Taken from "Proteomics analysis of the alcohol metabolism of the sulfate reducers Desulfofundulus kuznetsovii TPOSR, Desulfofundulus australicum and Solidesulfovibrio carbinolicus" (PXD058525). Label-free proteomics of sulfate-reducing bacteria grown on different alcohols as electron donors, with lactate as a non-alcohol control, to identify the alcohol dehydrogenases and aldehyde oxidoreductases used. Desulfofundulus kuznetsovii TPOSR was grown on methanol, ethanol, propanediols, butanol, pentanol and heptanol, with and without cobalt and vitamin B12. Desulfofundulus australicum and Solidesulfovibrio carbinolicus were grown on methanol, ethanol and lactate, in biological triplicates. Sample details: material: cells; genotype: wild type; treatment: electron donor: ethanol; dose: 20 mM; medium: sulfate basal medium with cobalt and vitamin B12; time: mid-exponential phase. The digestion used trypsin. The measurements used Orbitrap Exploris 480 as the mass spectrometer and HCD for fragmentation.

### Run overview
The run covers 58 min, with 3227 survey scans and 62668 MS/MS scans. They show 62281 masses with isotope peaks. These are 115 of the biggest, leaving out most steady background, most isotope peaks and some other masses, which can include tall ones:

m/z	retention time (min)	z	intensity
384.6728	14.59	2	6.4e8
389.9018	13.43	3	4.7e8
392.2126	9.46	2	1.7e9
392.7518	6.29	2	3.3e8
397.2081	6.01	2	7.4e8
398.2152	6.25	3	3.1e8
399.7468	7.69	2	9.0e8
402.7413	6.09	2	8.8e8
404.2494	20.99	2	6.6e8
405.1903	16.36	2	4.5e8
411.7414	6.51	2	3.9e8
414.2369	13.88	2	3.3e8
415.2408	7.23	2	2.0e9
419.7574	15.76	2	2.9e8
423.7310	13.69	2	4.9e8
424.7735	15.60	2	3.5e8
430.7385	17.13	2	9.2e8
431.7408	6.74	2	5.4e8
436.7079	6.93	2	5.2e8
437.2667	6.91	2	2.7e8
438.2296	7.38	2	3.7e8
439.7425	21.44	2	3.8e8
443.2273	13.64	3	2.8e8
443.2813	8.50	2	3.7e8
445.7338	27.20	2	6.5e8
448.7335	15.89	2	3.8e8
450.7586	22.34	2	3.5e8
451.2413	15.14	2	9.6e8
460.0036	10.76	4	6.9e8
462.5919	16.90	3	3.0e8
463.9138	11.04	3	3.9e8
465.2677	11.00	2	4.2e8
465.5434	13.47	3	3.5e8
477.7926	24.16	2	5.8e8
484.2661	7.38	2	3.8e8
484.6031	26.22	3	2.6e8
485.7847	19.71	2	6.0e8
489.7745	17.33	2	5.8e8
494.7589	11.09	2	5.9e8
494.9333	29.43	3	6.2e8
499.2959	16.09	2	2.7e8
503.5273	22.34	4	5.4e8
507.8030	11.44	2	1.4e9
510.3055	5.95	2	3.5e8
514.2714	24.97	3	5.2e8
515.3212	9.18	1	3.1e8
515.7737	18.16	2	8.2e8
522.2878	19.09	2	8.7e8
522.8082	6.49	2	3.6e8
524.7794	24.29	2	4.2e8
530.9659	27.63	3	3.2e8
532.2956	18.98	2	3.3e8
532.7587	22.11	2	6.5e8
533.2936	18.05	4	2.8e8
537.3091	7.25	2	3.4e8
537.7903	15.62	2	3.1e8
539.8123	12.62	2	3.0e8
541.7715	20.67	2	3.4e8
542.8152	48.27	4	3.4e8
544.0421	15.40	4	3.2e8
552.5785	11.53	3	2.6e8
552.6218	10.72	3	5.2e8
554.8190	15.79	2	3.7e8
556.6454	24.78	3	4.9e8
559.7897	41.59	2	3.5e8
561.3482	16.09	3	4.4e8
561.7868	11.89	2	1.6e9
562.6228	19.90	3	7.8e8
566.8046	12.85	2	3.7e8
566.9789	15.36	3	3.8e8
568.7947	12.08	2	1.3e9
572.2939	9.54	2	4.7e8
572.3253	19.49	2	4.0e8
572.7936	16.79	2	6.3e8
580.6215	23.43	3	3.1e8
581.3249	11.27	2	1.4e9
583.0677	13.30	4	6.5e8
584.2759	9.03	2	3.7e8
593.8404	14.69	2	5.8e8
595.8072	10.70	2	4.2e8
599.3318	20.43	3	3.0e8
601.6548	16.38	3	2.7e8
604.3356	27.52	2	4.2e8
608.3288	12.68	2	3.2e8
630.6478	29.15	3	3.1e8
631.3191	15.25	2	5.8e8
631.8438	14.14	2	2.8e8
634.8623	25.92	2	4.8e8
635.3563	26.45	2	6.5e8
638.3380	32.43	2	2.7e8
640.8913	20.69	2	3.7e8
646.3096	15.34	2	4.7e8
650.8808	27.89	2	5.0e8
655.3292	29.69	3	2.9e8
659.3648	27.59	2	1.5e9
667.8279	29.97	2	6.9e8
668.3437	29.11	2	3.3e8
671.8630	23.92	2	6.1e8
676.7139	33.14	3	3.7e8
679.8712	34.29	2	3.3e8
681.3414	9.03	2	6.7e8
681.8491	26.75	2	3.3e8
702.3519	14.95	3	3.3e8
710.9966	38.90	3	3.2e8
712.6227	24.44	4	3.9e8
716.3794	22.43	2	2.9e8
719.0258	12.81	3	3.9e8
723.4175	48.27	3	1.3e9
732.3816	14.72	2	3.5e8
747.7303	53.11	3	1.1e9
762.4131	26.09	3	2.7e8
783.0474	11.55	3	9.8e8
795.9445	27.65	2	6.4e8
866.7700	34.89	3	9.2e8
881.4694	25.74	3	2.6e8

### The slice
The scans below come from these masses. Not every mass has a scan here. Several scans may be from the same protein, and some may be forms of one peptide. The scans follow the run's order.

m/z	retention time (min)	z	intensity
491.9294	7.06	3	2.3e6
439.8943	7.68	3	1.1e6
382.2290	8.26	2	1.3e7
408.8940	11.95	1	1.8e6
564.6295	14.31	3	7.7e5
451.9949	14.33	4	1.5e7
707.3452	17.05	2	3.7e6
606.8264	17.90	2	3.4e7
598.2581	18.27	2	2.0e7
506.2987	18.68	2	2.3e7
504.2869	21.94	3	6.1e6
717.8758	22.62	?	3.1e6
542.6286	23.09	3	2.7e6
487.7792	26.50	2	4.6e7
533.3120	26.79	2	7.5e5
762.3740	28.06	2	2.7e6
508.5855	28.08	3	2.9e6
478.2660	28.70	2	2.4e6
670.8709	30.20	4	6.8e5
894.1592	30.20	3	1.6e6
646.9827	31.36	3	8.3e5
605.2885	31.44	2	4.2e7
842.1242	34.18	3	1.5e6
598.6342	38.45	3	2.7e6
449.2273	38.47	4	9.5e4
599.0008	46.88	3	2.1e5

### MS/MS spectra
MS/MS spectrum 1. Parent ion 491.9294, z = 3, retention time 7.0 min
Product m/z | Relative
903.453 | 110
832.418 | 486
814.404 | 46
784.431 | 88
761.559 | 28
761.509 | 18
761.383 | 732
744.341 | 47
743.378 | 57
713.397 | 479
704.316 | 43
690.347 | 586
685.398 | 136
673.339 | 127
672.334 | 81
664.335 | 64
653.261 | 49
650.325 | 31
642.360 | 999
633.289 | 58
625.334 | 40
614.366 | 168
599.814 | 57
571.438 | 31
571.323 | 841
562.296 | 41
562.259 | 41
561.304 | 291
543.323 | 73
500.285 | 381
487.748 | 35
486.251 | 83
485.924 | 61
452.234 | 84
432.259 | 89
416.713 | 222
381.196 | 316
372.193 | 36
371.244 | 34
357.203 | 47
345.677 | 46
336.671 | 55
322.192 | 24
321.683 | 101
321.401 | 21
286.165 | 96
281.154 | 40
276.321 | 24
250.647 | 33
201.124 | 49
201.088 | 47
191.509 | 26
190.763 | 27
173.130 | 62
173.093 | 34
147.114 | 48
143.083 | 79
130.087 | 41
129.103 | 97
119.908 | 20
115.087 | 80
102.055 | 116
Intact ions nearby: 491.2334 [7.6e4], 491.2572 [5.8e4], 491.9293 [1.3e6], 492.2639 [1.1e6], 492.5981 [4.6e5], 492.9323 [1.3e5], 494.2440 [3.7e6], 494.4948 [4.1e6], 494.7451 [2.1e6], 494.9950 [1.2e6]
What each peak is:
ion	m/z
y1	147.114
y3	432.259
y4	561.304
y4^2	281.154
y5	690.347
y5^2	345.677
y6	761.383
y6^2	381.196
y7	832.418
y7^2	416.713
y8	903.453
y8^2	452.234
y9^2	487.748
b3	371.244
b4	500.285
b4^2	250.647
b5	571.323
b5^2	286.165
b6	642.360
b6^2	321.683
b7	713.397
b7^2	357.203
b8	784.431
b11^2	599.814
b12^2	664.335
y1-18	129.103
y1-17	130.087
y5-18	672.334
y5-18^2	336.671
y6-18	743.378
y6-18^2	372.193
y7-18	814.404
y12-18^2	650.325
b6-17	625.334
a6	614.366
a7	685.398
parent-18^3	485.924
parent-17^3	486.251
int AA-28	115.087
int AA	143.083
int EA-28	173.093
int EA	201.088
E immonium	102.055
Suggested sequence: RLTEAAAAEEREK - almost certain
Protein: Ribonuclease II (C3Y92_18770, A0A4P6HUK2, Solidesulfovibrio carbinolicus)

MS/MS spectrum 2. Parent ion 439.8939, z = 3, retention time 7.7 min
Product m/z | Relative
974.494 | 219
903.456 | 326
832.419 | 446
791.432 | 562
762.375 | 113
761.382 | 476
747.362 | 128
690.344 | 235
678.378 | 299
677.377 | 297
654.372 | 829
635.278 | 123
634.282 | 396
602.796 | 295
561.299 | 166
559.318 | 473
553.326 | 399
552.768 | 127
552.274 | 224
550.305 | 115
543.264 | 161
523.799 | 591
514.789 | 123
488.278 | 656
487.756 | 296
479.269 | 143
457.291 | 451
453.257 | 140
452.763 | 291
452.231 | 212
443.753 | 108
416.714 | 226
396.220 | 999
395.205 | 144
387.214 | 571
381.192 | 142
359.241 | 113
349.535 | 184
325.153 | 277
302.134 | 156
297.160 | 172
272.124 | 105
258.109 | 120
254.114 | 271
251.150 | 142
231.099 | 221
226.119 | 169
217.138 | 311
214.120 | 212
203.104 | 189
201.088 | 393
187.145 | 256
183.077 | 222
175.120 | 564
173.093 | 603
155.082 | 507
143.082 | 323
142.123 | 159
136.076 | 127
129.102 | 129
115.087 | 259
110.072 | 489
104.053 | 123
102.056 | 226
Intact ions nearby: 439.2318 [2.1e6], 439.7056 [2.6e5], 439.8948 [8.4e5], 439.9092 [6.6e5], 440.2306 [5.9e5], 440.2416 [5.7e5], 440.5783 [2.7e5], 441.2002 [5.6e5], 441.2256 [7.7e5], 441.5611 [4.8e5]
Relative to scan 1, this peptide measures about 156.11 Da lighter. Recurring here: that scan's y5, y6, y6^2, y7, y7^2, y8, y8^2 and y9^2.
What each peak is:
ion	m/z
y4	561.299
y5	690.344
y6	761.382
y6^2	381.192
y7	832.419
y7^2	416.714
y8	903.456
y8^2	452.231
y9	974.494
y9^2	487.756
y10^2	552.274
y11^2	602.796
y1-18	129.102
y10-18^2	543.264
a2	187.145
E immonium	102.056
Suggested sequence: LTEAAAAEEREK - almost certain
Protein: Ribonuclease II (C3Y92_18770, A0A4P6HUK2, Solidesulfovibrio carbinolicus)

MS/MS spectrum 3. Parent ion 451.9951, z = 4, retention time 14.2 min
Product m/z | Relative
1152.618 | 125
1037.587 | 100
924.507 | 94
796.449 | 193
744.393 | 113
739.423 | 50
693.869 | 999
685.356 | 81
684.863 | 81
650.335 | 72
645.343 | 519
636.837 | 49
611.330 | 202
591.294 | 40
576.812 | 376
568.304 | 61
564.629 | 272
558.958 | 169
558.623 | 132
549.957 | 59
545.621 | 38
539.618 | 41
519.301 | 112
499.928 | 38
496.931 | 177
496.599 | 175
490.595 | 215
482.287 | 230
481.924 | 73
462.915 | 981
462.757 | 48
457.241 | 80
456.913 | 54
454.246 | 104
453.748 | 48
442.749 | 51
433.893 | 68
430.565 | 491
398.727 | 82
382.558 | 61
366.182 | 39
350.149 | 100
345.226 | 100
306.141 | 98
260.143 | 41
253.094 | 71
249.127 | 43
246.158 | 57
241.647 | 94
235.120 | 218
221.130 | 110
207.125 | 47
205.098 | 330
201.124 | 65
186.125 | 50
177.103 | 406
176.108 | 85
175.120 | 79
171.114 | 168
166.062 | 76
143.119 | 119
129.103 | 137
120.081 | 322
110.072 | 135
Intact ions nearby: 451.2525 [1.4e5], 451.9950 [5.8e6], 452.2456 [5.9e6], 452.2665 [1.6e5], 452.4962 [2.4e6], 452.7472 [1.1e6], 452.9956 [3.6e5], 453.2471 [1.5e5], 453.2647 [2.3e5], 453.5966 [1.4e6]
What each peak is:
ion	m/z
y1	175.120
y2	246.158
y3	345.226
y4	482.287
y4^2	241.647
y5	611.330
y6	739.423
y7	796.449
y7^2	398.727
y8	924.507
y8^2	462.757
y9	1037.587
y9^2	519.301
y10	1152.618
y10^2	576.812
y11^2	645.343
y11^3	430.565
y12^2	693.869
y12^3	462.915
y13^2	744.393
y13^3	496.599
y14^3	545.621
y15^3	564.629
b2	171.114
y8-18^2	453.748
y8-17^2	454.246
y10-17^2	568.304
y12-18^2	684.863
y12-17^2	685.356
a2	143.119
int GF-28	177.103
int GK	186.125
int GF	205.098
int PH-28	207.125
int FT-28	221.130
int PH	235.120
int FT	249.127
int HD	253.094
int PHD	350.149
int HDI	366.182
int PHDIQ	591.294
H immonium	110.072
F immonium	120.081
y13^3 M+1	496.931
Suggested sequence: LGFTPHDIQGKEHVAR - almost certain
Protein: Heterodisulfide reductase subunit C (C3Y92_00555, A0A4P6HL63, Solidesulfovibrio carbinolicus)

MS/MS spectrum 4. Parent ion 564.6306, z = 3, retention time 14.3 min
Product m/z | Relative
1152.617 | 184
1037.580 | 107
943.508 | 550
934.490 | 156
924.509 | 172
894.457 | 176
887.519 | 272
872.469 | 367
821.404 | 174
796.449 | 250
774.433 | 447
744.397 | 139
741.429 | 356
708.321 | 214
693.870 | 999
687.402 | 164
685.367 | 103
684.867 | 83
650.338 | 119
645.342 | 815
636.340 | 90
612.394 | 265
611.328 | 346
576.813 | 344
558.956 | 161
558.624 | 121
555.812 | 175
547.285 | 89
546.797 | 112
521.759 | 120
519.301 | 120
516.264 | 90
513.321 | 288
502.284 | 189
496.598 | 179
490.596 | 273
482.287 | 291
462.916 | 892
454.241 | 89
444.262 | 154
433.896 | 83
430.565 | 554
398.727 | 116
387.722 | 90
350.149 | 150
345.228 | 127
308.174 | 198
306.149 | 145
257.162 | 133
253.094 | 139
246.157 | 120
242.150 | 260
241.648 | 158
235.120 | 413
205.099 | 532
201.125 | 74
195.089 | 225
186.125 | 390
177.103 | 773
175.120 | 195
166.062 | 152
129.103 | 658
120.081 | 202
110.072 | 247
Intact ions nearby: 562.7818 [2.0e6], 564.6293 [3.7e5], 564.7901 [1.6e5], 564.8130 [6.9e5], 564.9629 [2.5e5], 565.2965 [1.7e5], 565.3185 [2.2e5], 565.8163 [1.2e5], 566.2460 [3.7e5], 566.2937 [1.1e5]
Relative to scan 3, this peptide measures about 113.08 Da lighter. The two peak together, so the shorter may have broken off the longer in the ion source. Recurring here: that scan's y9^2, y10, y10^2, y11^2, y12^2, y12^3, y13^2 and y13^3.
What each peak is:
ion	m/z
y1	175.120
y2	246.157
y3	345.228
y4	482.287
y4^2	241.648
y5	611.328
y7	796.449
y7^2	398.727
y8	924.509
y9	1037.580
y9^2	519.301
y10	1152.617
y10^2	576.813
y11^2	645.342
y12^2	693.870
y12^3	462.916
y13^2	744.397
y13^3	496.598
b2	205.099
b3	306.149
y8-17^2	454.241
y11-18^2	636.340
y12-18^2	684.867
y12-17^2	685.367
a2	177.103
parent-18^3	558.624
parent-17^3	558.956
int GK	186.125
int PH	235.120
int IQ	242.150
int HD	253.094
int HVA	308.174
int PHD	350.149
H immonium	110.072
F immonium	120.081
Suggested sequence: GFTPHDIQGKEHVAR - almost certain
Protein: Heterodisulfide reductase subunit C (C3Y92_00555, A0A4P6HL63, Solidesulfovibrio carbinolicus)

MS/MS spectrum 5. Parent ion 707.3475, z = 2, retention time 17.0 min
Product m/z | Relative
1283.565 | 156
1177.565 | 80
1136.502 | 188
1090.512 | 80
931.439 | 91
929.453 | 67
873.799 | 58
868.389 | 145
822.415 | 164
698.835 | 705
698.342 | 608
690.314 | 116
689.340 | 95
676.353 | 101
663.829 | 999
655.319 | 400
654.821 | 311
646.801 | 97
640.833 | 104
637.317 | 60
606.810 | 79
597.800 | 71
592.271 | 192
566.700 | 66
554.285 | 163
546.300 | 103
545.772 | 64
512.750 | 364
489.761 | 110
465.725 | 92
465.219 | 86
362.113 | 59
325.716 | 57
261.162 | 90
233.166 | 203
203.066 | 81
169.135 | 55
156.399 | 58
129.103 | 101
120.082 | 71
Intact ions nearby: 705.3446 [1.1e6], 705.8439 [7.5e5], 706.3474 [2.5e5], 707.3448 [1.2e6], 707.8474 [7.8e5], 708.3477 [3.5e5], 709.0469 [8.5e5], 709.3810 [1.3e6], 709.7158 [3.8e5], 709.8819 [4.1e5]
What each peak is:
ion	m/z
y5	592.271
y7	868.389
y8^2	512.750
b2	261.162
b4	546.300
b6	822.415
b7^2	489.761
b8^2	554.285
b9^2	597.800
b10^2	654.821
y2-17	203.066
y9-17	1136.502
y10-17	1283.565
b5-17	676.353
b8-17^2	545.772
b9-17	1177.565
a2	233.166
parent-18^2	698.342
parent-17^2	698.835
F immonium	120.082
b10^2 M+1	655.319
Suggested sequence: IFERFERESNS - almost certain
Protein: Heterodisulfide reductase subunit C (C3Y92_00555, A0A4P6HL63, Solidesulfovibrio carbinolicus)

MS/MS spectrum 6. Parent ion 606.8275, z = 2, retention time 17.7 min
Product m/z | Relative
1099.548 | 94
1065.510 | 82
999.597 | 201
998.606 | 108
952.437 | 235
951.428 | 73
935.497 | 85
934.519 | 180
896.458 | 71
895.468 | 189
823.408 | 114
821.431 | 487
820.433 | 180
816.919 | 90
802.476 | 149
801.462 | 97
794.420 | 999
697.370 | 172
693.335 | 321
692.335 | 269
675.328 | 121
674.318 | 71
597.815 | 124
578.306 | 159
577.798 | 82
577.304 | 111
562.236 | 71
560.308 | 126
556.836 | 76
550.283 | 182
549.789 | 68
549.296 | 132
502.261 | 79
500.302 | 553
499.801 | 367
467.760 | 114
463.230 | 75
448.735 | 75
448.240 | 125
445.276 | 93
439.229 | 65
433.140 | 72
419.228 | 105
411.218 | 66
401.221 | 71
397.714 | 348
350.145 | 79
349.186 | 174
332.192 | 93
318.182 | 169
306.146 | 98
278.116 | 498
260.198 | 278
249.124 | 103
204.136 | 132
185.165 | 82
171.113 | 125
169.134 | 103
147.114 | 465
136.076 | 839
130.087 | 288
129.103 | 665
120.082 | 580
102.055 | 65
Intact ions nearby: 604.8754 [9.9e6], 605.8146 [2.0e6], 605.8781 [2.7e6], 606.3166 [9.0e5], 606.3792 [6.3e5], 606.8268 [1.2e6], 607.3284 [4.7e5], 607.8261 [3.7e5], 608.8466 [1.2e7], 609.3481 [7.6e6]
Relative to scan 3, this peptide measures about 592.31 Da lighter. The peaks in common include that scan's b2. Shifted by that mass: that scan's y6 to 147.114 (y1 here), y7 to 204.136 (y2 here), y8 to 332.192 (y3 here), y9 to 445.276 (y4 here), y10 to 560.308 (y5 here).
What each peak is:
ion	m/z
y1	147.114
y2	204.136
y3	332.192
y4	445.276
y5	560.308
y6	697.370
y6^2	349.186
y7	794.420
y7^2	397.714
y8	895.468
y8^2	448.240
y10	1099.548
y10^2	550.283
b2	171.113
b3	318.182
b4	419.228
y1-18	129.103
y1-17	130.087
y8-18^2	439.229
b4-18	401.221
parent-18^2	597.815
int GFT	306.146
int PHD	350.145
int PHDI	463.230
F immonium	120.082
Suggested sequence: LGFTPHDIQGK - almost certain
Protein: Heterodisulfide reductase subunit C (C3Y92_00555, A0A4P6HL63, Solidesulfovibrio carbinolicus)

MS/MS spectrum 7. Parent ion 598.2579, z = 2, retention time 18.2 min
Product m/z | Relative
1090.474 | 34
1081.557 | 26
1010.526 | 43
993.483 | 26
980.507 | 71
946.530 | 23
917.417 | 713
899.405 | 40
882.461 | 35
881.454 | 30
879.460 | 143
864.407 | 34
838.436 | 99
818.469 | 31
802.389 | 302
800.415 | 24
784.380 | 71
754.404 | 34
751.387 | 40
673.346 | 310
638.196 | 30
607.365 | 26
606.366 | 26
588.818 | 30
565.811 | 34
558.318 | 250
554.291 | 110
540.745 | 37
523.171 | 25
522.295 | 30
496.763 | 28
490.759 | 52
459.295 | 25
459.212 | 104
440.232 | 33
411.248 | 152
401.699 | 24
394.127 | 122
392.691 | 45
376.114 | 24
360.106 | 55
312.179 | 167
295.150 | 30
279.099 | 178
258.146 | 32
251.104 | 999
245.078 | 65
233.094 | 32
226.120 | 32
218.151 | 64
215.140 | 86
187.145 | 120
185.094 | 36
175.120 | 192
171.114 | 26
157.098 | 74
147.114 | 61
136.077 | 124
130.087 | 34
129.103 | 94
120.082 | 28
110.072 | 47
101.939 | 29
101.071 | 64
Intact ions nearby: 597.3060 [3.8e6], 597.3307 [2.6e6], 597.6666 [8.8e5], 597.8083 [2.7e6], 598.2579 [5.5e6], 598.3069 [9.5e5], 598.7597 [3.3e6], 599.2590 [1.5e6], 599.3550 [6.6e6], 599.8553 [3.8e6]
What each peak is:
ion	m/z
y1	175.120
y2	312.179
y3	411.248
y4	558.318
y5	673.346
y6	802.389
y6^2	401.699
y7	917.417
y7^2	459.212
y8^2	540.745
b2	279.099
b3	394.127
b4	523.171
b5	638.196
y2-17	295.150
y6-18	784.380
y6-18^2	392.691
y7-18	899.405
b3-18	376.114
a2	251.104
int DE	245.078
int DED	360.106
H immonium	110.072
F immonium	120.082
Y immonium	136.077
Suggested sequence: DYDEDFVHR - almost certain
Protein: Heterodisulfide reductase subunit C (C3Y92_00555, A0A4P6HL63, Solidesulfovibrio carbinolicus)

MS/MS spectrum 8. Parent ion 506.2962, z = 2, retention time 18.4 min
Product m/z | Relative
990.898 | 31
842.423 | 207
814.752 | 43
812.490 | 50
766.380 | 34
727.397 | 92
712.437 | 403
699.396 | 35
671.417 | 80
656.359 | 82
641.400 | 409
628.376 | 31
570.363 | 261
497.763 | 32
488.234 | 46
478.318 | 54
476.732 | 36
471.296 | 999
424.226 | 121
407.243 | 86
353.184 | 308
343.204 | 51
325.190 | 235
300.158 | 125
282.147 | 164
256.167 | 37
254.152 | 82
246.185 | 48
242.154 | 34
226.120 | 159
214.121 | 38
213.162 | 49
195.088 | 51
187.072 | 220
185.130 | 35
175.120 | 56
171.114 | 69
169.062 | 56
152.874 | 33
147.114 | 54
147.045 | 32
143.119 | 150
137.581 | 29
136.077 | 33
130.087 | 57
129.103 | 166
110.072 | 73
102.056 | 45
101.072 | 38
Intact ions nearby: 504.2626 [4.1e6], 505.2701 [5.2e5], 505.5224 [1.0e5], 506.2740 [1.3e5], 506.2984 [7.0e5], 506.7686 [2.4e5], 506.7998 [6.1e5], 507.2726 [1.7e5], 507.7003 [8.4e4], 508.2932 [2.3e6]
What each peak is:
ion	m/z
y1	147.114
y2	246.185
y4	471.296
y5	570.363
y6	641.400
y7	712.437
b2	187.072
b3	300.158
y1-18	129.103
y1-17	130.087
b2-18	169.062
b3-18	282.147
b4-18	353.184
b5-18	424.226
a1	102.056
int GL-28	143.119
int GL	171.114
int LA	185.130
int PQ	226.120
int GLA	242.154
int LAA	256.167
int VPQ	325.190
Q immonium	101.072
Suggested sequence: EGLAAVPQVK - almost certain
Protein: Heterodisulfide reductase subunit C (C3Y92_00555, A0A4P6HL63, Solidesulfovibrio carbinolicus)

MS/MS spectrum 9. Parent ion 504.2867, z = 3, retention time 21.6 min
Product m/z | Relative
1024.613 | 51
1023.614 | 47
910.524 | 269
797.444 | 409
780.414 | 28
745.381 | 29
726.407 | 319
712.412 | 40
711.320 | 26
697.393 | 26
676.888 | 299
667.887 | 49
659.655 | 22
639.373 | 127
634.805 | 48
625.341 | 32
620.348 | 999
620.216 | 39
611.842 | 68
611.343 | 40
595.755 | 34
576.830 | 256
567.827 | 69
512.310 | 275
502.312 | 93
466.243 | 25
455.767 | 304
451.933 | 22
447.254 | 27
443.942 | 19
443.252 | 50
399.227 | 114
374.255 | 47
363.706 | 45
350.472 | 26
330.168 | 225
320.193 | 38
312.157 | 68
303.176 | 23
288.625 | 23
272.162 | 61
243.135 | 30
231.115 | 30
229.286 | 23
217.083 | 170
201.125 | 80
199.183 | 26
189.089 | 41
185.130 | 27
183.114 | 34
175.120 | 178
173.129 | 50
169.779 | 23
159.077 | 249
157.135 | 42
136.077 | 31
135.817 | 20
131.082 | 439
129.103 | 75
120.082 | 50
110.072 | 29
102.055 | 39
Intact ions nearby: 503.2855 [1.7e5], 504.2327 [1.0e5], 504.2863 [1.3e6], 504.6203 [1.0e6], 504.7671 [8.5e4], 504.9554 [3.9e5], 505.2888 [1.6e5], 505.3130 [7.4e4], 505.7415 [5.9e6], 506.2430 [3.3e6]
What each peak is:
ion	m/z
y1	175.120
y3	374.255
y4	502.312
y5	639.373
y5^2	320.193
y6	726.407
y6^2	363.706
y7	797.444
y7^2	399.227
y8	910.524
y8^2	455.767
y9	1023.614
y9^2	512.310
y10^2	576.830
y11^2	620.348
y12^2	676.888
y13^2	712.412
b2	159.077
b3	272.162
y7-17	780.414
y8-17^2	447.254
y10-18^2	567.827
y11-18^2	611.343
y11-17^2	611.842
y12-18^2	667.887
a2	131.082
int AI-28	157.135
int IS-28	173.129
int IS-18	183.114
int AI	185.130
int SE-28	189.089
int IS	201.125
int SE	217.083
int EI	243.135
int ISE-18	312.157
int ISE	330.168
int ISEI	443.252
E immonium	102.055
H immonium	110.072
y9 M+1	1024.613
Suggested sequence: SAISEILASHQAKR - almost certain
Protein: Ribonuclease II (C3Y92_18770, A0A4P6HUK2, Solidesulfovibrio carbinolicus)

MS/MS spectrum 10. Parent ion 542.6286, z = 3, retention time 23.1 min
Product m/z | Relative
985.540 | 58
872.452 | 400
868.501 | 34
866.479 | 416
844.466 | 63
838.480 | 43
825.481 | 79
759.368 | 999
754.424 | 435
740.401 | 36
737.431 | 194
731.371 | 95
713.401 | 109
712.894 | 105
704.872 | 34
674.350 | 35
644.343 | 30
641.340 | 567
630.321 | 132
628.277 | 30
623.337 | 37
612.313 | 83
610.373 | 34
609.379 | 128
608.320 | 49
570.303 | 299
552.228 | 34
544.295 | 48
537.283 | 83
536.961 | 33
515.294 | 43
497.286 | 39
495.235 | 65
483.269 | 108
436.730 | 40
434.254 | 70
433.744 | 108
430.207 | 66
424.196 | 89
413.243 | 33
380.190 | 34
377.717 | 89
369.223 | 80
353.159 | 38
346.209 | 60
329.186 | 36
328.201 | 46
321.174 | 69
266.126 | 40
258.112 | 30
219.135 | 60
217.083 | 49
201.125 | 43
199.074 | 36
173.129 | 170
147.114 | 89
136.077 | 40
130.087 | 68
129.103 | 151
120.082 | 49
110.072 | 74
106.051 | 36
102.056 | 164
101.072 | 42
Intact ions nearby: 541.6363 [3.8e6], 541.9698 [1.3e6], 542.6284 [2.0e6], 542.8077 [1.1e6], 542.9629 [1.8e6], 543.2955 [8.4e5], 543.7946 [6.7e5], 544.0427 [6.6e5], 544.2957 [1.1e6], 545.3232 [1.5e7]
What each peak is:
ion	m/z
y1	147.114
y3	346.209
y4	483.269
y5	570.303
y6	641.340
y6^2	321.174
y7	754.424
y7^2	377.717
y8^2	434.254
b4	430.207
b6	630.321
b7	759.368
b7^2	380.190
b8	872.452
b8^2	436.730
b9	985.540
b13^2	704.872
y1-18	129.103
y1-17	130.087
y2-17	201.125
y3-18	328.201
y3-17	329.186
b6-18	612.313
a7	731.371
int SE-18	199.074
int SE	217.083
int HQ	266.126
int SHQ	353.159
int ASHQ	424.196
Q immonium	101.072
E immonium	102.056
H immonium	110.072
Suggested sequence: DRSAISEILASHQAK - almost certain
Protein: Ribonuclease II (C3Y92_18770, A0A4P6HUK2, Solidesulfovibrio carbinolicus)

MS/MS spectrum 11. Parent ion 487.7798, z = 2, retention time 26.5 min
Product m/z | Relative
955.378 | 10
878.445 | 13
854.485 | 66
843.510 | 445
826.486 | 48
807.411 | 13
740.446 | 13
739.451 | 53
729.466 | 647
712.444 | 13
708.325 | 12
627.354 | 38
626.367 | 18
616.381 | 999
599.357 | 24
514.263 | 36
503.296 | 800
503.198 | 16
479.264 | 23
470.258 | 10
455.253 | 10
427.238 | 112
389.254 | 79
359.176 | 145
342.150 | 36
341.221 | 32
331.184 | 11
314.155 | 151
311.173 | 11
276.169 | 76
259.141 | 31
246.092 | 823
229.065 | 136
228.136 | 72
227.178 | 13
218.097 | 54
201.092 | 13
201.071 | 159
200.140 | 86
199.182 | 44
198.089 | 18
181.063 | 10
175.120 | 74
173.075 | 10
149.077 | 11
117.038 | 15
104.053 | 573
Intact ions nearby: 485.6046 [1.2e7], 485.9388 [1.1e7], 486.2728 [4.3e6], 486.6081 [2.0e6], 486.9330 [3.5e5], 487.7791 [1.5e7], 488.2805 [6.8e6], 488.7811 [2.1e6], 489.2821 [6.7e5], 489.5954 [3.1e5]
What each peak is:
ion	m/z
y1	175.120
y2	276.169
y3	389.254
y4	503.296
y5	616.381
y6	729.466
y7	843.510
b2	246.092
b3	359.176
y2-17	259.141
y5-17	599.357
y6-17	712.444
y7-17	826.486
b2-17	229.065
b3-17	342.150
a2	218.097
a3	331.184
parent-17^2	479.264
int II-28	199.182
int NI-28	200.140
int II	227.178
int NI	228.136
int NII	341.221
M immonium	104.053
Suggested sequence: MNIINLTR - almost certain
Protein: Heterodisulfide reductase subunit C (C3Y92_00555, A0A4P6HL63, Solidesulfovibrio carbinolicus)

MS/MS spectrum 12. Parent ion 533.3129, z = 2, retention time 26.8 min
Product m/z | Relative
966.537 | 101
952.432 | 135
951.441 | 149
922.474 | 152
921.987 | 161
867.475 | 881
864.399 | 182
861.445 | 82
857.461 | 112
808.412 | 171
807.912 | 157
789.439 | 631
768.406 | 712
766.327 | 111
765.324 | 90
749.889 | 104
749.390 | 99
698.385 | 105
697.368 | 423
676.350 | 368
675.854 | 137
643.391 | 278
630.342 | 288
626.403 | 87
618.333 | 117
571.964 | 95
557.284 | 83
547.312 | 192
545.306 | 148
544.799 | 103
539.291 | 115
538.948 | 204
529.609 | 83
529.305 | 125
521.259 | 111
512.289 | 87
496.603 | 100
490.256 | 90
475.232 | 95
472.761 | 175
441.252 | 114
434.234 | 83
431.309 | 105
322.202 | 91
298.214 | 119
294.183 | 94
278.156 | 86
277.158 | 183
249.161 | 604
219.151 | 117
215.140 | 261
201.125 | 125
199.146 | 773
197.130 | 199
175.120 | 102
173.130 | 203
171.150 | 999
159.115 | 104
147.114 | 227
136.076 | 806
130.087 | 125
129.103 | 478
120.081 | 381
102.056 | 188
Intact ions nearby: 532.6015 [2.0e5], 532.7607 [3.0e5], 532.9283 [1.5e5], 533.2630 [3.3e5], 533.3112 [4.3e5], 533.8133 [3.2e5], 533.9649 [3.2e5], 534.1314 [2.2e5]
What each peak is:
ion	m/z
y1	147.114
y2	294.183
y3	441.252
y4	512.289
y6	697.368
y7	768.406
y8	867.475
y9	966.537
b2	199.146
b3	298.214
y1-18	129.103
y1-17	130.087
y2-17	277.158
a2	171.150
F immonium	120.081
Suggested sequence: VVVAGQAFFK - almost certain
Protein: Ribonuclease II (C3Y92_18770, A0A4P6HUK2, Solidesulfovibrio carbinolicus)

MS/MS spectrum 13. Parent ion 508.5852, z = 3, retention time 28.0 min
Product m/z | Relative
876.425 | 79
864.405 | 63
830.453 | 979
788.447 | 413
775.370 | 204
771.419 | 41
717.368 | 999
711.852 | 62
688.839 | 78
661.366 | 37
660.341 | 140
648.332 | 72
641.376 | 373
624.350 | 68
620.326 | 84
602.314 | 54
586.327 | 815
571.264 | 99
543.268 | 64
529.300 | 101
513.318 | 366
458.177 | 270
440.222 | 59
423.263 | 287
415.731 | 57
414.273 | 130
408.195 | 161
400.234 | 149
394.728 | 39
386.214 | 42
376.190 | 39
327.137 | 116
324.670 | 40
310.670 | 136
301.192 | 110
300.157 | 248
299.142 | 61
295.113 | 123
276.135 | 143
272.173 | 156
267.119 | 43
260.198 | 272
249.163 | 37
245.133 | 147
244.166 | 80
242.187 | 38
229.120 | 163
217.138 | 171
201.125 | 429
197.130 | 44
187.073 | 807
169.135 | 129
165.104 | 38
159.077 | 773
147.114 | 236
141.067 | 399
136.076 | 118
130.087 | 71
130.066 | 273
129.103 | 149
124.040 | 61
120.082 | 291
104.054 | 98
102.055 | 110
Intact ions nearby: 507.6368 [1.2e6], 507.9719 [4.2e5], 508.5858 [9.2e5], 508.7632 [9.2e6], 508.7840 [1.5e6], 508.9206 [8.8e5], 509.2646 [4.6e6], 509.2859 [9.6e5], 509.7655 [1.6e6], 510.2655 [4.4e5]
What each peak is:
ion	m/z
y1	147.114
y2	244.166
y3	301.192
y4	414.273
y5	529.300
y6	660.341
y7	775.370
y8	876.425
y12^2	711.852
b2	159.077
b5	648.332
b5^2	324.670
b7	864.405
y1-18	129.103
y1-17	130.087
b2-18	141.067
M immonium	104.054
F immonium	120.082
Suggested sequence: TGRFWTDMDLGPK - almost certain
Protein: Heterodisulfide reductase subunit C (C3Y92_00555, A0A4P6HL63, Solidesulfovibrio carbinolicus)
Probably co-isolated: GELMYYLK (2+), giving b2 187.073, y2 260.198, b3 300.157, y3 423.263, y4 586.327, y5 717.368, y6 830.453

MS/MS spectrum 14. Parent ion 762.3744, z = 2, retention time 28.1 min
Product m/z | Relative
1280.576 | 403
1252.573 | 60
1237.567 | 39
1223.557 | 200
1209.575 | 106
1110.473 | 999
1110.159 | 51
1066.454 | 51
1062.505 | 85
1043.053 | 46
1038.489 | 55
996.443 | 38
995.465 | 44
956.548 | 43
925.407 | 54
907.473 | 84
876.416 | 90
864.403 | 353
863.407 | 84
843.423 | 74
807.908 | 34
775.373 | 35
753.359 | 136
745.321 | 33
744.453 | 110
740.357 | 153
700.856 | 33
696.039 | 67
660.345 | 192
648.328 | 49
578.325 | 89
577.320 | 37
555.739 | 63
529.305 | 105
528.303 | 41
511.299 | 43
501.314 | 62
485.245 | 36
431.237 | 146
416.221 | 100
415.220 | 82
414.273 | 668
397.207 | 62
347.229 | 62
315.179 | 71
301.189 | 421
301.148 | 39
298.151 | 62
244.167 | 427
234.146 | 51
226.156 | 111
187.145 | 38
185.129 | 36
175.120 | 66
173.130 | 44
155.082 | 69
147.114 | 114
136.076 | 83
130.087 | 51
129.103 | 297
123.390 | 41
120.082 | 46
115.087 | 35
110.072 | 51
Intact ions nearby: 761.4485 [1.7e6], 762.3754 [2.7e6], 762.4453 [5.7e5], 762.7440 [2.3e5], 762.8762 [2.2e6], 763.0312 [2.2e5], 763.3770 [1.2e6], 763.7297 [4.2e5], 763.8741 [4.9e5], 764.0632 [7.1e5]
The same neutral mass as scan 13, in a different charge state and at about the same time. Recurring here: that scan's y1, y2, y3, y4, y5, y6, y7 and y8.
What each peak is:
ion	m/z
y1	147.114
y2	244.167
y3	301.189
y4	414.273
y5	529.305
y6	660.345
y7	775.373
y8	876.416
y9	1062.505
y10	1209.575
b3	315.179
b5	648.328
b7	864.403
b9	1110.473
b9^2	555.739
b10	1223.557
b11	1280.576
y1-18	129.103
y1-17	130.087
y2-18	226.156
b3-17	298.151
parent-18^2	753.359
int GP	155.082
F immonium	120.082
Suggested sequence: TGRFWTDMDLGPK - almost certain
Protein: Heterodisulfide reductase subunit C (C3Y92_00555, A0A4P6HL63, Solidesulfovibrio carbinolicus)

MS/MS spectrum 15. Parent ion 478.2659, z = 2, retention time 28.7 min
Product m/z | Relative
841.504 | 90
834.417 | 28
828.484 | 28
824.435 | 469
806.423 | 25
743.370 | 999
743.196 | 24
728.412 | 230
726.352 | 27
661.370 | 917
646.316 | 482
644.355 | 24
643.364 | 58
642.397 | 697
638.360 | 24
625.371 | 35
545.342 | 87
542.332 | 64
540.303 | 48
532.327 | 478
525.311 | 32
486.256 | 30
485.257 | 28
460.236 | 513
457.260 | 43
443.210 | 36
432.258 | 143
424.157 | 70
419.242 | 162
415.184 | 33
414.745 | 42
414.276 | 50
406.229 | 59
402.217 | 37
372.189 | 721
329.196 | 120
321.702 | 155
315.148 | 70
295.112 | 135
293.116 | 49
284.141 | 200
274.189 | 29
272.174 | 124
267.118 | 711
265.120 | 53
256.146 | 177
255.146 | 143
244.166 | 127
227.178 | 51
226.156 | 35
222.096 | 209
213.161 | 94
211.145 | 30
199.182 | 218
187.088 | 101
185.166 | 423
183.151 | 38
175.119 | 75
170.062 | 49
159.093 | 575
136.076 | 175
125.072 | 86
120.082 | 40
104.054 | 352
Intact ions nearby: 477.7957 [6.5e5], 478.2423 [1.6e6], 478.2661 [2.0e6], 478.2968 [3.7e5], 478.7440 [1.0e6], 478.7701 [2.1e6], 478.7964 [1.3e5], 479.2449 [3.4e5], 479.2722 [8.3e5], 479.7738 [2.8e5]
What each peak is:
ion	m/z
y1	175.119
y2	272.174
y3	329.196
y4	460.236
y5	646.316
y6	743.370
y6^2	372.189
b2	213.161
y2-17	255.146
y4-17	443.210
y5-17^2	315.148
a2	185.166
int LP-28	183.151
int LP	211.145
int PW-28	256.146
int PW	284.141
int PWM	415.184
M immonium	104.054
W immonium	159.093
Suggested sequence: VLPWMGPR - almost certain
Protein: Ribonuclease II (C3Y92_18770, A0A4P6HUK2, Solidesulfovibrio carbinolicus)
Probably co-isolated: MYELFPR (2+), giving b2 295.112, y3 419.242, b3 424.157, y4 532.327, y5 661.370, y6 824.435

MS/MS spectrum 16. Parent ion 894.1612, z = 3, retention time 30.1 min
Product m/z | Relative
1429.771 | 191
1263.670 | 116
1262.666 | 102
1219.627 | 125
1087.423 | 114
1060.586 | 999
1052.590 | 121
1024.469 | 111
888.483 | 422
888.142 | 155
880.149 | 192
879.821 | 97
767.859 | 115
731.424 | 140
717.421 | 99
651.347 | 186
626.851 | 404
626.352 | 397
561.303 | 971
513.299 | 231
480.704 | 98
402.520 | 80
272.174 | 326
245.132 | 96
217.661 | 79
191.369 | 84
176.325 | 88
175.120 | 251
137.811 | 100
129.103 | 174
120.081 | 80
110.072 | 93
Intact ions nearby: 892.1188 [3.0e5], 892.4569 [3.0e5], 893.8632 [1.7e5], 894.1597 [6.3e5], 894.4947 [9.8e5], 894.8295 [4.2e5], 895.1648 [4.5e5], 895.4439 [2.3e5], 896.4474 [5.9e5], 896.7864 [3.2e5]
What each peak is:
ion	m/z
y1	175.120
y5	561.303
y11	1219.627
y13	1429.771
y24^2	1262.666
b10^2	513.299
b12^2	626.352
b14^2	731.424
b20^2	1060.586
parent-18^3	888.142
parent-17^3	888.483
int PF	245.132
F immonium	120.081
b12^2 M+1	626.851
Suggested sequence: RAGLAALSREPEPIPFVSIDSPTTR - highly likely
Protein: Ribonuclease II (C3Y92_18770, A0A4P6HUK2, Solidesulfovibrio carbinolicus)

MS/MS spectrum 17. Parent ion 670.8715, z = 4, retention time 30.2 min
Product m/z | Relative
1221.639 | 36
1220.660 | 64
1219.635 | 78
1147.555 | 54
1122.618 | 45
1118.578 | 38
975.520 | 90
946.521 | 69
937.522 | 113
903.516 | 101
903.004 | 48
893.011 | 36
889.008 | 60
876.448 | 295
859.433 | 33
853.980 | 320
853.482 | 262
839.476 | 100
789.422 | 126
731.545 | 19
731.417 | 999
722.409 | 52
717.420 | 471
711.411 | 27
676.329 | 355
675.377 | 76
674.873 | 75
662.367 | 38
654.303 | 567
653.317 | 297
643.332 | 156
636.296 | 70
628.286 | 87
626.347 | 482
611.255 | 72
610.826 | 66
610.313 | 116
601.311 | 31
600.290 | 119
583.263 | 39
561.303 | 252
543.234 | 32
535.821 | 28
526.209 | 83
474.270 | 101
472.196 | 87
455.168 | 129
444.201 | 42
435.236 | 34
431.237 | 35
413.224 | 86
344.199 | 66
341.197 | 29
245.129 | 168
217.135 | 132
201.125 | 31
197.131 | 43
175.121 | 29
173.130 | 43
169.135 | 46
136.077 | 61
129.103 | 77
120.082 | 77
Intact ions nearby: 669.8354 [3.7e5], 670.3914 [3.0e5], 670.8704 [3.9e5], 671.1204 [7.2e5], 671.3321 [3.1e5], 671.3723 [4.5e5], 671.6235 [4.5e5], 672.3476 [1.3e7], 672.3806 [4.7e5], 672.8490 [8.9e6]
The same neutral mass as scan 16, in a different charge state and at about the same time. Shared peaks include that scan's b12^2, b14^2, y1, y5 and y11.
What each peak is:
ion	m/z
y1	175.121
y4	474.270
y5	561.303
y6	676.329
y7	789.422
y8	876.448
y9	975.520
y11	1219.635
y11^2	610.313
b12^2	626.347
b13^2	674.873
b14^2	731.417
b16^2	853.482
b17^2	903.004
b18^2	946.521
y8-17	859.433
y11-18^2	601.311
b14-18^2	722.409
b18-18^2	937.522
int LS-28	173.130
int LS	201.125
int PF-28	217.135
int PF	245.129
int PFV	344.199
F immonium	120.082
b13^2 M+1	675.377
b16^2 M+1	853.980
Suggested sequence: RAGLAALSREPEPIPFVSIDSPTTR - highly likely
Protein: Ribonuclease II (C3Y92_18770, A0A4P6HUK2, Solidesulfovibrio carbinolicus)

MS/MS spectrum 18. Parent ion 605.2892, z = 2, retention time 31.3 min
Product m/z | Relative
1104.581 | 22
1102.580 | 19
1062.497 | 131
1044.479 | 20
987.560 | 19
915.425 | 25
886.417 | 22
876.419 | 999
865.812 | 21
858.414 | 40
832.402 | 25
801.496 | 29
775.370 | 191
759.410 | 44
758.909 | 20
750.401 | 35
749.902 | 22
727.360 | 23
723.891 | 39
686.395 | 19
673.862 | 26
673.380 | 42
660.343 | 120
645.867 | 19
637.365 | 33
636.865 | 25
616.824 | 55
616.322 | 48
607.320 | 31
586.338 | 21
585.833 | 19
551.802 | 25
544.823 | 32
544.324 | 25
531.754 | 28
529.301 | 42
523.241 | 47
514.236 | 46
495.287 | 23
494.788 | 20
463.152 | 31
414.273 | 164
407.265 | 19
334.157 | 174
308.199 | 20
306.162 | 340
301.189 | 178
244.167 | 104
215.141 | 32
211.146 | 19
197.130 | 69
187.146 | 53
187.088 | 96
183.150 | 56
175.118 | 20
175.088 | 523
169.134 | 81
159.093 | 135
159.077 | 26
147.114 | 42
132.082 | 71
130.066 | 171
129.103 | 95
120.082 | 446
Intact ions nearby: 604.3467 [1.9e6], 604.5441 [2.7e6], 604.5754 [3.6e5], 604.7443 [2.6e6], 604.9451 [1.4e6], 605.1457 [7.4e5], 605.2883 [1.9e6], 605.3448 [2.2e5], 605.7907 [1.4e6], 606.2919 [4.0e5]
Against scan 13, this peptide measures about 314.17 Da lighter. The peaks in common include that scan's y1, y2, y3, y4, y5, y6, y7 and y8. Moved by the same mass: that scan's b5 to 334.157 (b2 here).
What each peak is:
ion	m/z
y1	147.114
y2	244.167
y3	301.189
y4	414.273
y5	529.301
y6	660.343
y7	775.370
y8	876.419
y9	1062.497
y9^2	531.754
b2	334.157
y1-18	129.103
y8-18	858.414
y9-18	1044.479
y9-17^2	523.241
a2	306.162
int TDMD	463.152
F immonium	120.082
W immonium	159.093
Suggested sequence: FWTDMDLGPK - almost certain
Protein: Heterodisulfide reductase subunit C (C3Y92_00555, A0A4P6HL63, Solidesulfovibrio carbinolicus)

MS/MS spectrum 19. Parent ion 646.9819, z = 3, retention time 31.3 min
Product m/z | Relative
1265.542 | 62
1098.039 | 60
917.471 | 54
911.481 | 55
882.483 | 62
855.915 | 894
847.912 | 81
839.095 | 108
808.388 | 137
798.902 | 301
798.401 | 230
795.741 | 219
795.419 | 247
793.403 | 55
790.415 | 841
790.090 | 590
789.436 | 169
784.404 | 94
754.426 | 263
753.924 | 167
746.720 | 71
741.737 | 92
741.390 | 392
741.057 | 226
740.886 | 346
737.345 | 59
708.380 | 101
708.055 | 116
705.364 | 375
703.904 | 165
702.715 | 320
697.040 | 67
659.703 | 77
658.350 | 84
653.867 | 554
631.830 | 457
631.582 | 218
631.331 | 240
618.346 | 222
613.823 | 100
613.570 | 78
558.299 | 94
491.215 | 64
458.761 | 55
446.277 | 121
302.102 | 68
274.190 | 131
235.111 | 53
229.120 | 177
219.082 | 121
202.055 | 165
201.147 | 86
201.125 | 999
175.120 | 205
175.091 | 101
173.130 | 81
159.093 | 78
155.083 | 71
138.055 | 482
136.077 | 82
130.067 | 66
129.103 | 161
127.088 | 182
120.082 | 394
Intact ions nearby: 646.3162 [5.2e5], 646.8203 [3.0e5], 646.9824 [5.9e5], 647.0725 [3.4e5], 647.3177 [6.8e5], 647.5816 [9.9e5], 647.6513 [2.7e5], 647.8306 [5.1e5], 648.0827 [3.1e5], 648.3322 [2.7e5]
What each peak is:
ion	m/z
y1	175.120
y4	446.277
y10^2	558.299
y11^2	631.830
y12^2	705.364
y13^2	740.886
y14^2	798.401
y15^2	855.915
b2	229.120
a2	201.125
int DDA	302.102
F immonium	120.082
y13^2 M+1	741.390
y14^2 M+1	798.902
Suggested sequence: DIDDAFFAETRPDGTIR - almost certain
Protein: Ribonuclease II (C3Y92_18770, A0A4P6HUK2, Solidesulfovibrio carbinolicus)

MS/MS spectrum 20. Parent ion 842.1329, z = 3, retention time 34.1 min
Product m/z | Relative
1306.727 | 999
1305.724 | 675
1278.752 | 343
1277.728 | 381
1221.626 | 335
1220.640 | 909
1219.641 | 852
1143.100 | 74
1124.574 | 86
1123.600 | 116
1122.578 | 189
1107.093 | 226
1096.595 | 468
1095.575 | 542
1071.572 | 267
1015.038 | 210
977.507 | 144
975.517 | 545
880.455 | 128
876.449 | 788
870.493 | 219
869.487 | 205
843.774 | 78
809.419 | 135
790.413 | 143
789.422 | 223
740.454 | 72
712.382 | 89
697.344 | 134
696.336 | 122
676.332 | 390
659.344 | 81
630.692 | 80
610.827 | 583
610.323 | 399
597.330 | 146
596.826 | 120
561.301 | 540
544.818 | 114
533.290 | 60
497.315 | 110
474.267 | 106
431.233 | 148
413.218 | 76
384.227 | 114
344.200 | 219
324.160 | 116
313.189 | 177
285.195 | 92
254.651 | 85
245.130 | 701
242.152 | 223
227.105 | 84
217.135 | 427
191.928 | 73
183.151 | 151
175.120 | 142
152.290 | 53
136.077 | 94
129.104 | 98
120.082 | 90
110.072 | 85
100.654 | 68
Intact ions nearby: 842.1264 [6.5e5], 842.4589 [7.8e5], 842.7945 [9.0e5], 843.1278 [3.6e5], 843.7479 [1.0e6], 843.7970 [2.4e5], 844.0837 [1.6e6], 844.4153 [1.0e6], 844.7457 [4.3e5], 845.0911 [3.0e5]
Compared with scan 17, the neutral mass is about 156.08 Da lighter. Shared peaks include that scan's y4, y5, y6, y7, y8, y9, y11 and y11^2. Moved by the same mass, divided by the ion's charge: scan 17's b13^2 to 596.826 (b12^2 here).
What each peak is:
ion	m/z
y1	175.120
y4	474.267
y5	561.301
y6	676.332
y7	789.422
y8	876.449
y9	975.517
y10	1122.578
y11	1219.641
y11^2	610.323
b3	242.152
b4	313.189
b5	384.227
b6	497.315
b8	740.454
b9	869.487
b11	1095.575
b12^2	596.826
b13	1305.724
a4	285.195
a13	1277.728
int PF-28	217.135
int EP	227.105
int PF	245.130
int PEP	324.160
int PFV	344.200
int PFVS	431.233
int PFVSID	659.344
F immonium	120.082
b12^2 M+1	597.330
y11^2 M+1	610.827
b9 M+1	870.493
y11 M+1	1220.640
b13 M+1	1306.727
Suggested sequence: AGLAALSREPEPIPFVSIDSPTTR - highly likely
Protein: Ribonuclease II (C3Y92_18770, A0A4P6HUK2, Solidesulfovibrio carbinolicus)

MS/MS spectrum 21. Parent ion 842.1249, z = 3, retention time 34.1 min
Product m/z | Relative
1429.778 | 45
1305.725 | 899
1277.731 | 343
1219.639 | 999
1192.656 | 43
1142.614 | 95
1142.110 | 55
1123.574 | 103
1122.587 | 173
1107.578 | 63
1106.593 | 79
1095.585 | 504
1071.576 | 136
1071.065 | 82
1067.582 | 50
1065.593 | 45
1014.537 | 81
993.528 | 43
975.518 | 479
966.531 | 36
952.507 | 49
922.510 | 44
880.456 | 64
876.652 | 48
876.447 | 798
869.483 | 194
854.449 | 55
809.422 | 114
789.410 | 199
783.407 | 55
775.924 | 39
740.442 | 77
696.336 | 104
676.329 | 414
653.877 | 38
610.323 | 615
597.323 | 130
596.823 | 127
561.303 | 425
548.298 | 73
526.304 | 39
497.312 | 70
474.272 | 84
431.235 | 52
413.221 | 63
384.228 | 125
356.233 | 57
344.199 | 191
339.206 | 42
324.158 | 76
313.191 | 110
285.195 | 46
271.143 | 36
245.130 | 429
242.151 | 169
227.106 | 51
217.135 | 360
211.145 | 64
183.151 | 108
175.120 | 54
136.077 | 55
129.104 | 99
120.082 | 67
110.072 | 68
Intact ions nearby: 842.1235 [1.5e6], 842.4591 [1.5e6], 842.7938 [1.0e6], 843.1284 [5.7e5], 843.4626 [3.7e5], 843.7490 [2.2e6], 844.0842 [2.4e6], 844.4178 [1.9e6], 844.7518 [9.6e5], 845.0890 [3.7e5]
The same precursor as scan 20 and at about the same time. Shared peaks include that scan's y5, y6, y7, y8, y9, y10, y11 and y11^2.
What each peak is:
ion	m/z
y1	175.120
y4	474.272
y5	561.303
y6	676.329
y7	789.410
y8	876.447
y9	975.518
y10	1122.587
y11	1219.639
y11^2	610.323
y13	1429.778
y18^2	1014.537
y19^2	1071.065
y20^2	1106.593
y21^2	1142.110
b3	242.151
b4	313.191
b5	384.228
b6	497.312
b8	740.442
b9	869.483
b11	1095.585
b11^2	548.298
b12^2	596.823
b13	1305.725
a4	285.195
a5	356.233
a13	1277.731
int PI-28	183.151
int PI	211.145
int PF-28	217.135
int EP	227.106
int PF	245.130
int PEP	324.158
int PFV	344.199
int PFVS	431.235
F immonium	120.082
b12^2 M+1	597.323
y19^2 M+1	1071.576
y21^2 M+1	1142.614
Suggested sequence: AGLAALSREPEPIPFVSIDSPTTR - almost certain
Protein: Ribonuclease II (C3Y92_18770, A0A4P6HUK2, Solidesulfovibrio carbinolicus)

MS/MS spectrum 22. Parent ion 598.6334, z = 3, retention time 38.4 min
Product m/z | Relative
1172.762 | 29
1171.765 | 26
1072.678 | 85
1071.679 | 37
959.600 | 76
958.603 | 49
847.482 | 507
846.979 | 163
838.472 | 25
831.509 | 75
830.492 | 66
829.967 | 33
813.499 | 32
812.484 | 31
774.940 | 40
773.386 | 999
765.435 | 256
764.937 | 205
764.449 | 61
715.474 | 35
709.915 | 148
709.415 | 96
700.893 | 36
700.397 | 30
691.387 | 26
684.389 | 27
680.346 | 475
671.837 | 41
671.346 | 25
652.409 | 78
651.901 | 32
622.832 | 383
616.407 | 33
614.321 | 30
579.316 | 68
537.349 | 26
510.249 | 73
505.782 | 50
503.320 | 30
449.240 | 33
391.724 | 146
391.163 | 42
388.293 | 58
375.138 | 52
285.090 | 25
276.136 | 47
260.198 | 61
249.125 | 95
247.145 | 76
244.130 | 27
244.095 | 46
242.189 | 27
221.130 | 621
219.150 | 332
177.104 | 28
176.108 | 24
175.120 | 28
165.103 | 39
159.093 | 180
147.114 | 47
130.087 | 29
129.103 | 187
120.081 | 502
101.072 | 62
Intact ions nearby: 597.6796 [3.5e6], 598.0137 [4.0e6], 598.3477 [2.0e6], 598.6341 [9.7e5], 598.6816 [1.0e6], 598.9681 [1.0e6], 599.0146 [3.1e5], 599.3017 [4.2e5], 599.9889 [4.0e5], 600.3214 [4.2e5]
What each peak is:
ion	m/z
y1	175.120
y7^2	391.724
y8^2	449.240
y9^2	505.782
y10^2	579.316
y11^2	622.832
y12^2	680.346
y13^2	773.386
b2	249.125
y11-17^2	614.321
y12-18^2	671.346
y12-17^2	671.837
a2	221.130
F immonium	120.081
W immonium	159.093
Suggested sequence: TFWDSFLDSVRAHGR - almost certain
Protein: Heterodisulfide reductase subunit C (C3Y92_00555, A0A4P6HL63, Solidesulfovibrio carbinolicus)
Probably co-isolated: VFQDMVLKDVLDKLK (3+), giving y1 147.114, b2 247.145, y2 260.198, y3 388.293, y4 503.320, y5 616.407, y6 715.474, y8 958.603, y9 1071.679

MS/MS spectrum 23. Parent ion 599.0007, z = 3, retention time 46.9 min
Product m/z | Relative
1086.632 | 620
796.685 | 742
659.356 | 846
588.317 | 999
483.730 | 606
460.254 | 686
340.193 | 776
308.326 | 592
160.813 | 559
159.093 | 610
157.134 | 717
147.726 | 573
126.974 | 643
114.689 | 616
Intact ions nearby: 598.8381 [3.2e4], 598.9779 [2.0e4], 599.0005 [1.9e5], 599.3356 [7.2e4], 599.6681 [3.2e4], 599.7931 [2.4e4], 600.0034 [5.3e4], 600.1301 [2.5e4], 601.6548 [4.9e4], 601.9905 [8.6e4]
What each peak is:
ion	m/z
y4	460.254
y5	588.317
y6	659.356
a2	157.134
W immonium	159.093
Suggested sequence: AIAPLELWELAQGEVR - about even
Protein: Ribonuclease II (C3Y92_18770, A0A4P6HUK2, Solidesulfovibrio carbinolicus), if the peptide is right

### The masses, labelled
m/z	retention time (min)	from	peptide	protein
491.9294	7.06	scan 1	RLTEAAAAEEREK	Ribonuclease II (A0A4P6HUK2)
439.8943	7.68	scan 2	LTEAAAAEEREK	Ribonuclease II (A0A4P6HUK2)
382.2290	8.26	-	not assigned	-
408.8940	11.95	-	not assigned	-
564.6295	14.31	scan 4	GFTPHDIQGKEHVAR	Heterodisulfide reductase subunit C (A0A4P6HL63)
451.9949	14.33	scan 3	LGFTPHDIQGKEHVAR	Heterodisulfide reductase subunit C (A0A4P6HL63)
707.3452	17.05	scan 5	IFERFERESNS	Heterodisulfide reductase subunit C (A0A4P6HL63)
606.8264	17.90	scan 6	LGFTPHDIQGK	Heterodisulfide reductase subunit C (A0A4P6HL63)
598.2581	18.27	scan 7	DYDEDFVHR	Heterodisulfide reductase subunit C (A0A4P6HL63)
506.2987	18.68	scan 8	EGLAAVPQVK	Heterodisulfide reductase subunit C (A0A4P6HL63)
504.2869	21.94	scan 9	SAISEILASHQAKR	Ribonuclease II (A0A4P6HUK2)
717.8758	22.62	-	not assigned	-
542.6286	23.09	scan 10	DRSAISEILASHQAK	Ribonuclease II (A0A4P6HUK2)
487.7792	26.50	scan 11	MNIINLTR	Heterodisulfide reductase subunit C (A0A4P6HL63)
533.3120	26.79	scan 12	VVVAGQAFFK	Ribonuclease II (A0A4P6HUK2)
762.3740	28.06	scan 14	TGRFWTDMDLGPK	Heterodisulfide reductase subunit C (A0A4P6HL63)
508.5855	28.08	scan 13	TGRFWTDMDLGPK	Heterodisulfide reductase subunit C (A0A4P6HL63)
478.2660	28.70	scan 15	VLPWMGPR	Ribonuclease II (A0A4P6HUK2)
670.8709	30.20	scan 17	RAGLAALSREPEPIPFVSIDSPTTR	Ribonuclease II (A0A4P6HUK2)
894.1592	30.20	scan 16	RAGLAALSREPEPIPFVSIDSPTTR	Ribonuclease II (A0A4P6HUK2)
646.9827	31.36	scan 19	DIDDAFFAETRPDGTIR	Ribonuclease II (A0A4P6HUK2)
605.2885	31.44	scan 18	FWTDMDLGPK	Heterodisulfide reductase subunit C (A0A4P6HL63)
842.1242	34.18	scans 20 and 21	AGLAALSREPEPIPFVSIDSPTTR	Ribonuclease II (A0A4P6HUK2)
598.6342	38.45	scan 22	TFWDSFLDSVRAHGR	Heterodisulfide reductase subunit C (A0A4P6HL63)
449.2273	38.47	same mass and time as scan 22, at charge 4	TFWDSFLDSVRAHGR	Heterodisulfide reductase subunit C (A0A4P6HL63)
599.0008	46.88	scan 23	AIAPLELWELAQGEVR (uncertain)	Ribonuclease II (A0A4P6HUK2), if the peptide is right

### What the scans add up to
- Scans 1, 2, 9, 10, 12, 15, 16, 17, 19, 20 and 21: 9 peptides of Ribonuclease II (C3Y92_18770, A0A4P6HUK2, Solidesulfovibrio carbinolicus). These scans cover residues 51-58, 64-79, 152-174 and 278-319 of its 700 residues. Scan 23 may belong here too.
- Scans 3, 4, 5, 6, 7, 8, 11, 13, 14, 18 and 22: 10 peptides of Heterodisulfide reductase subunit C (C3Y92_00555, A0A4P6HL63, Solidesulfovibrio carbinolicus). These scans cover residues 1-17, 103-127, 141-153 and 160-186 of its 186 residues.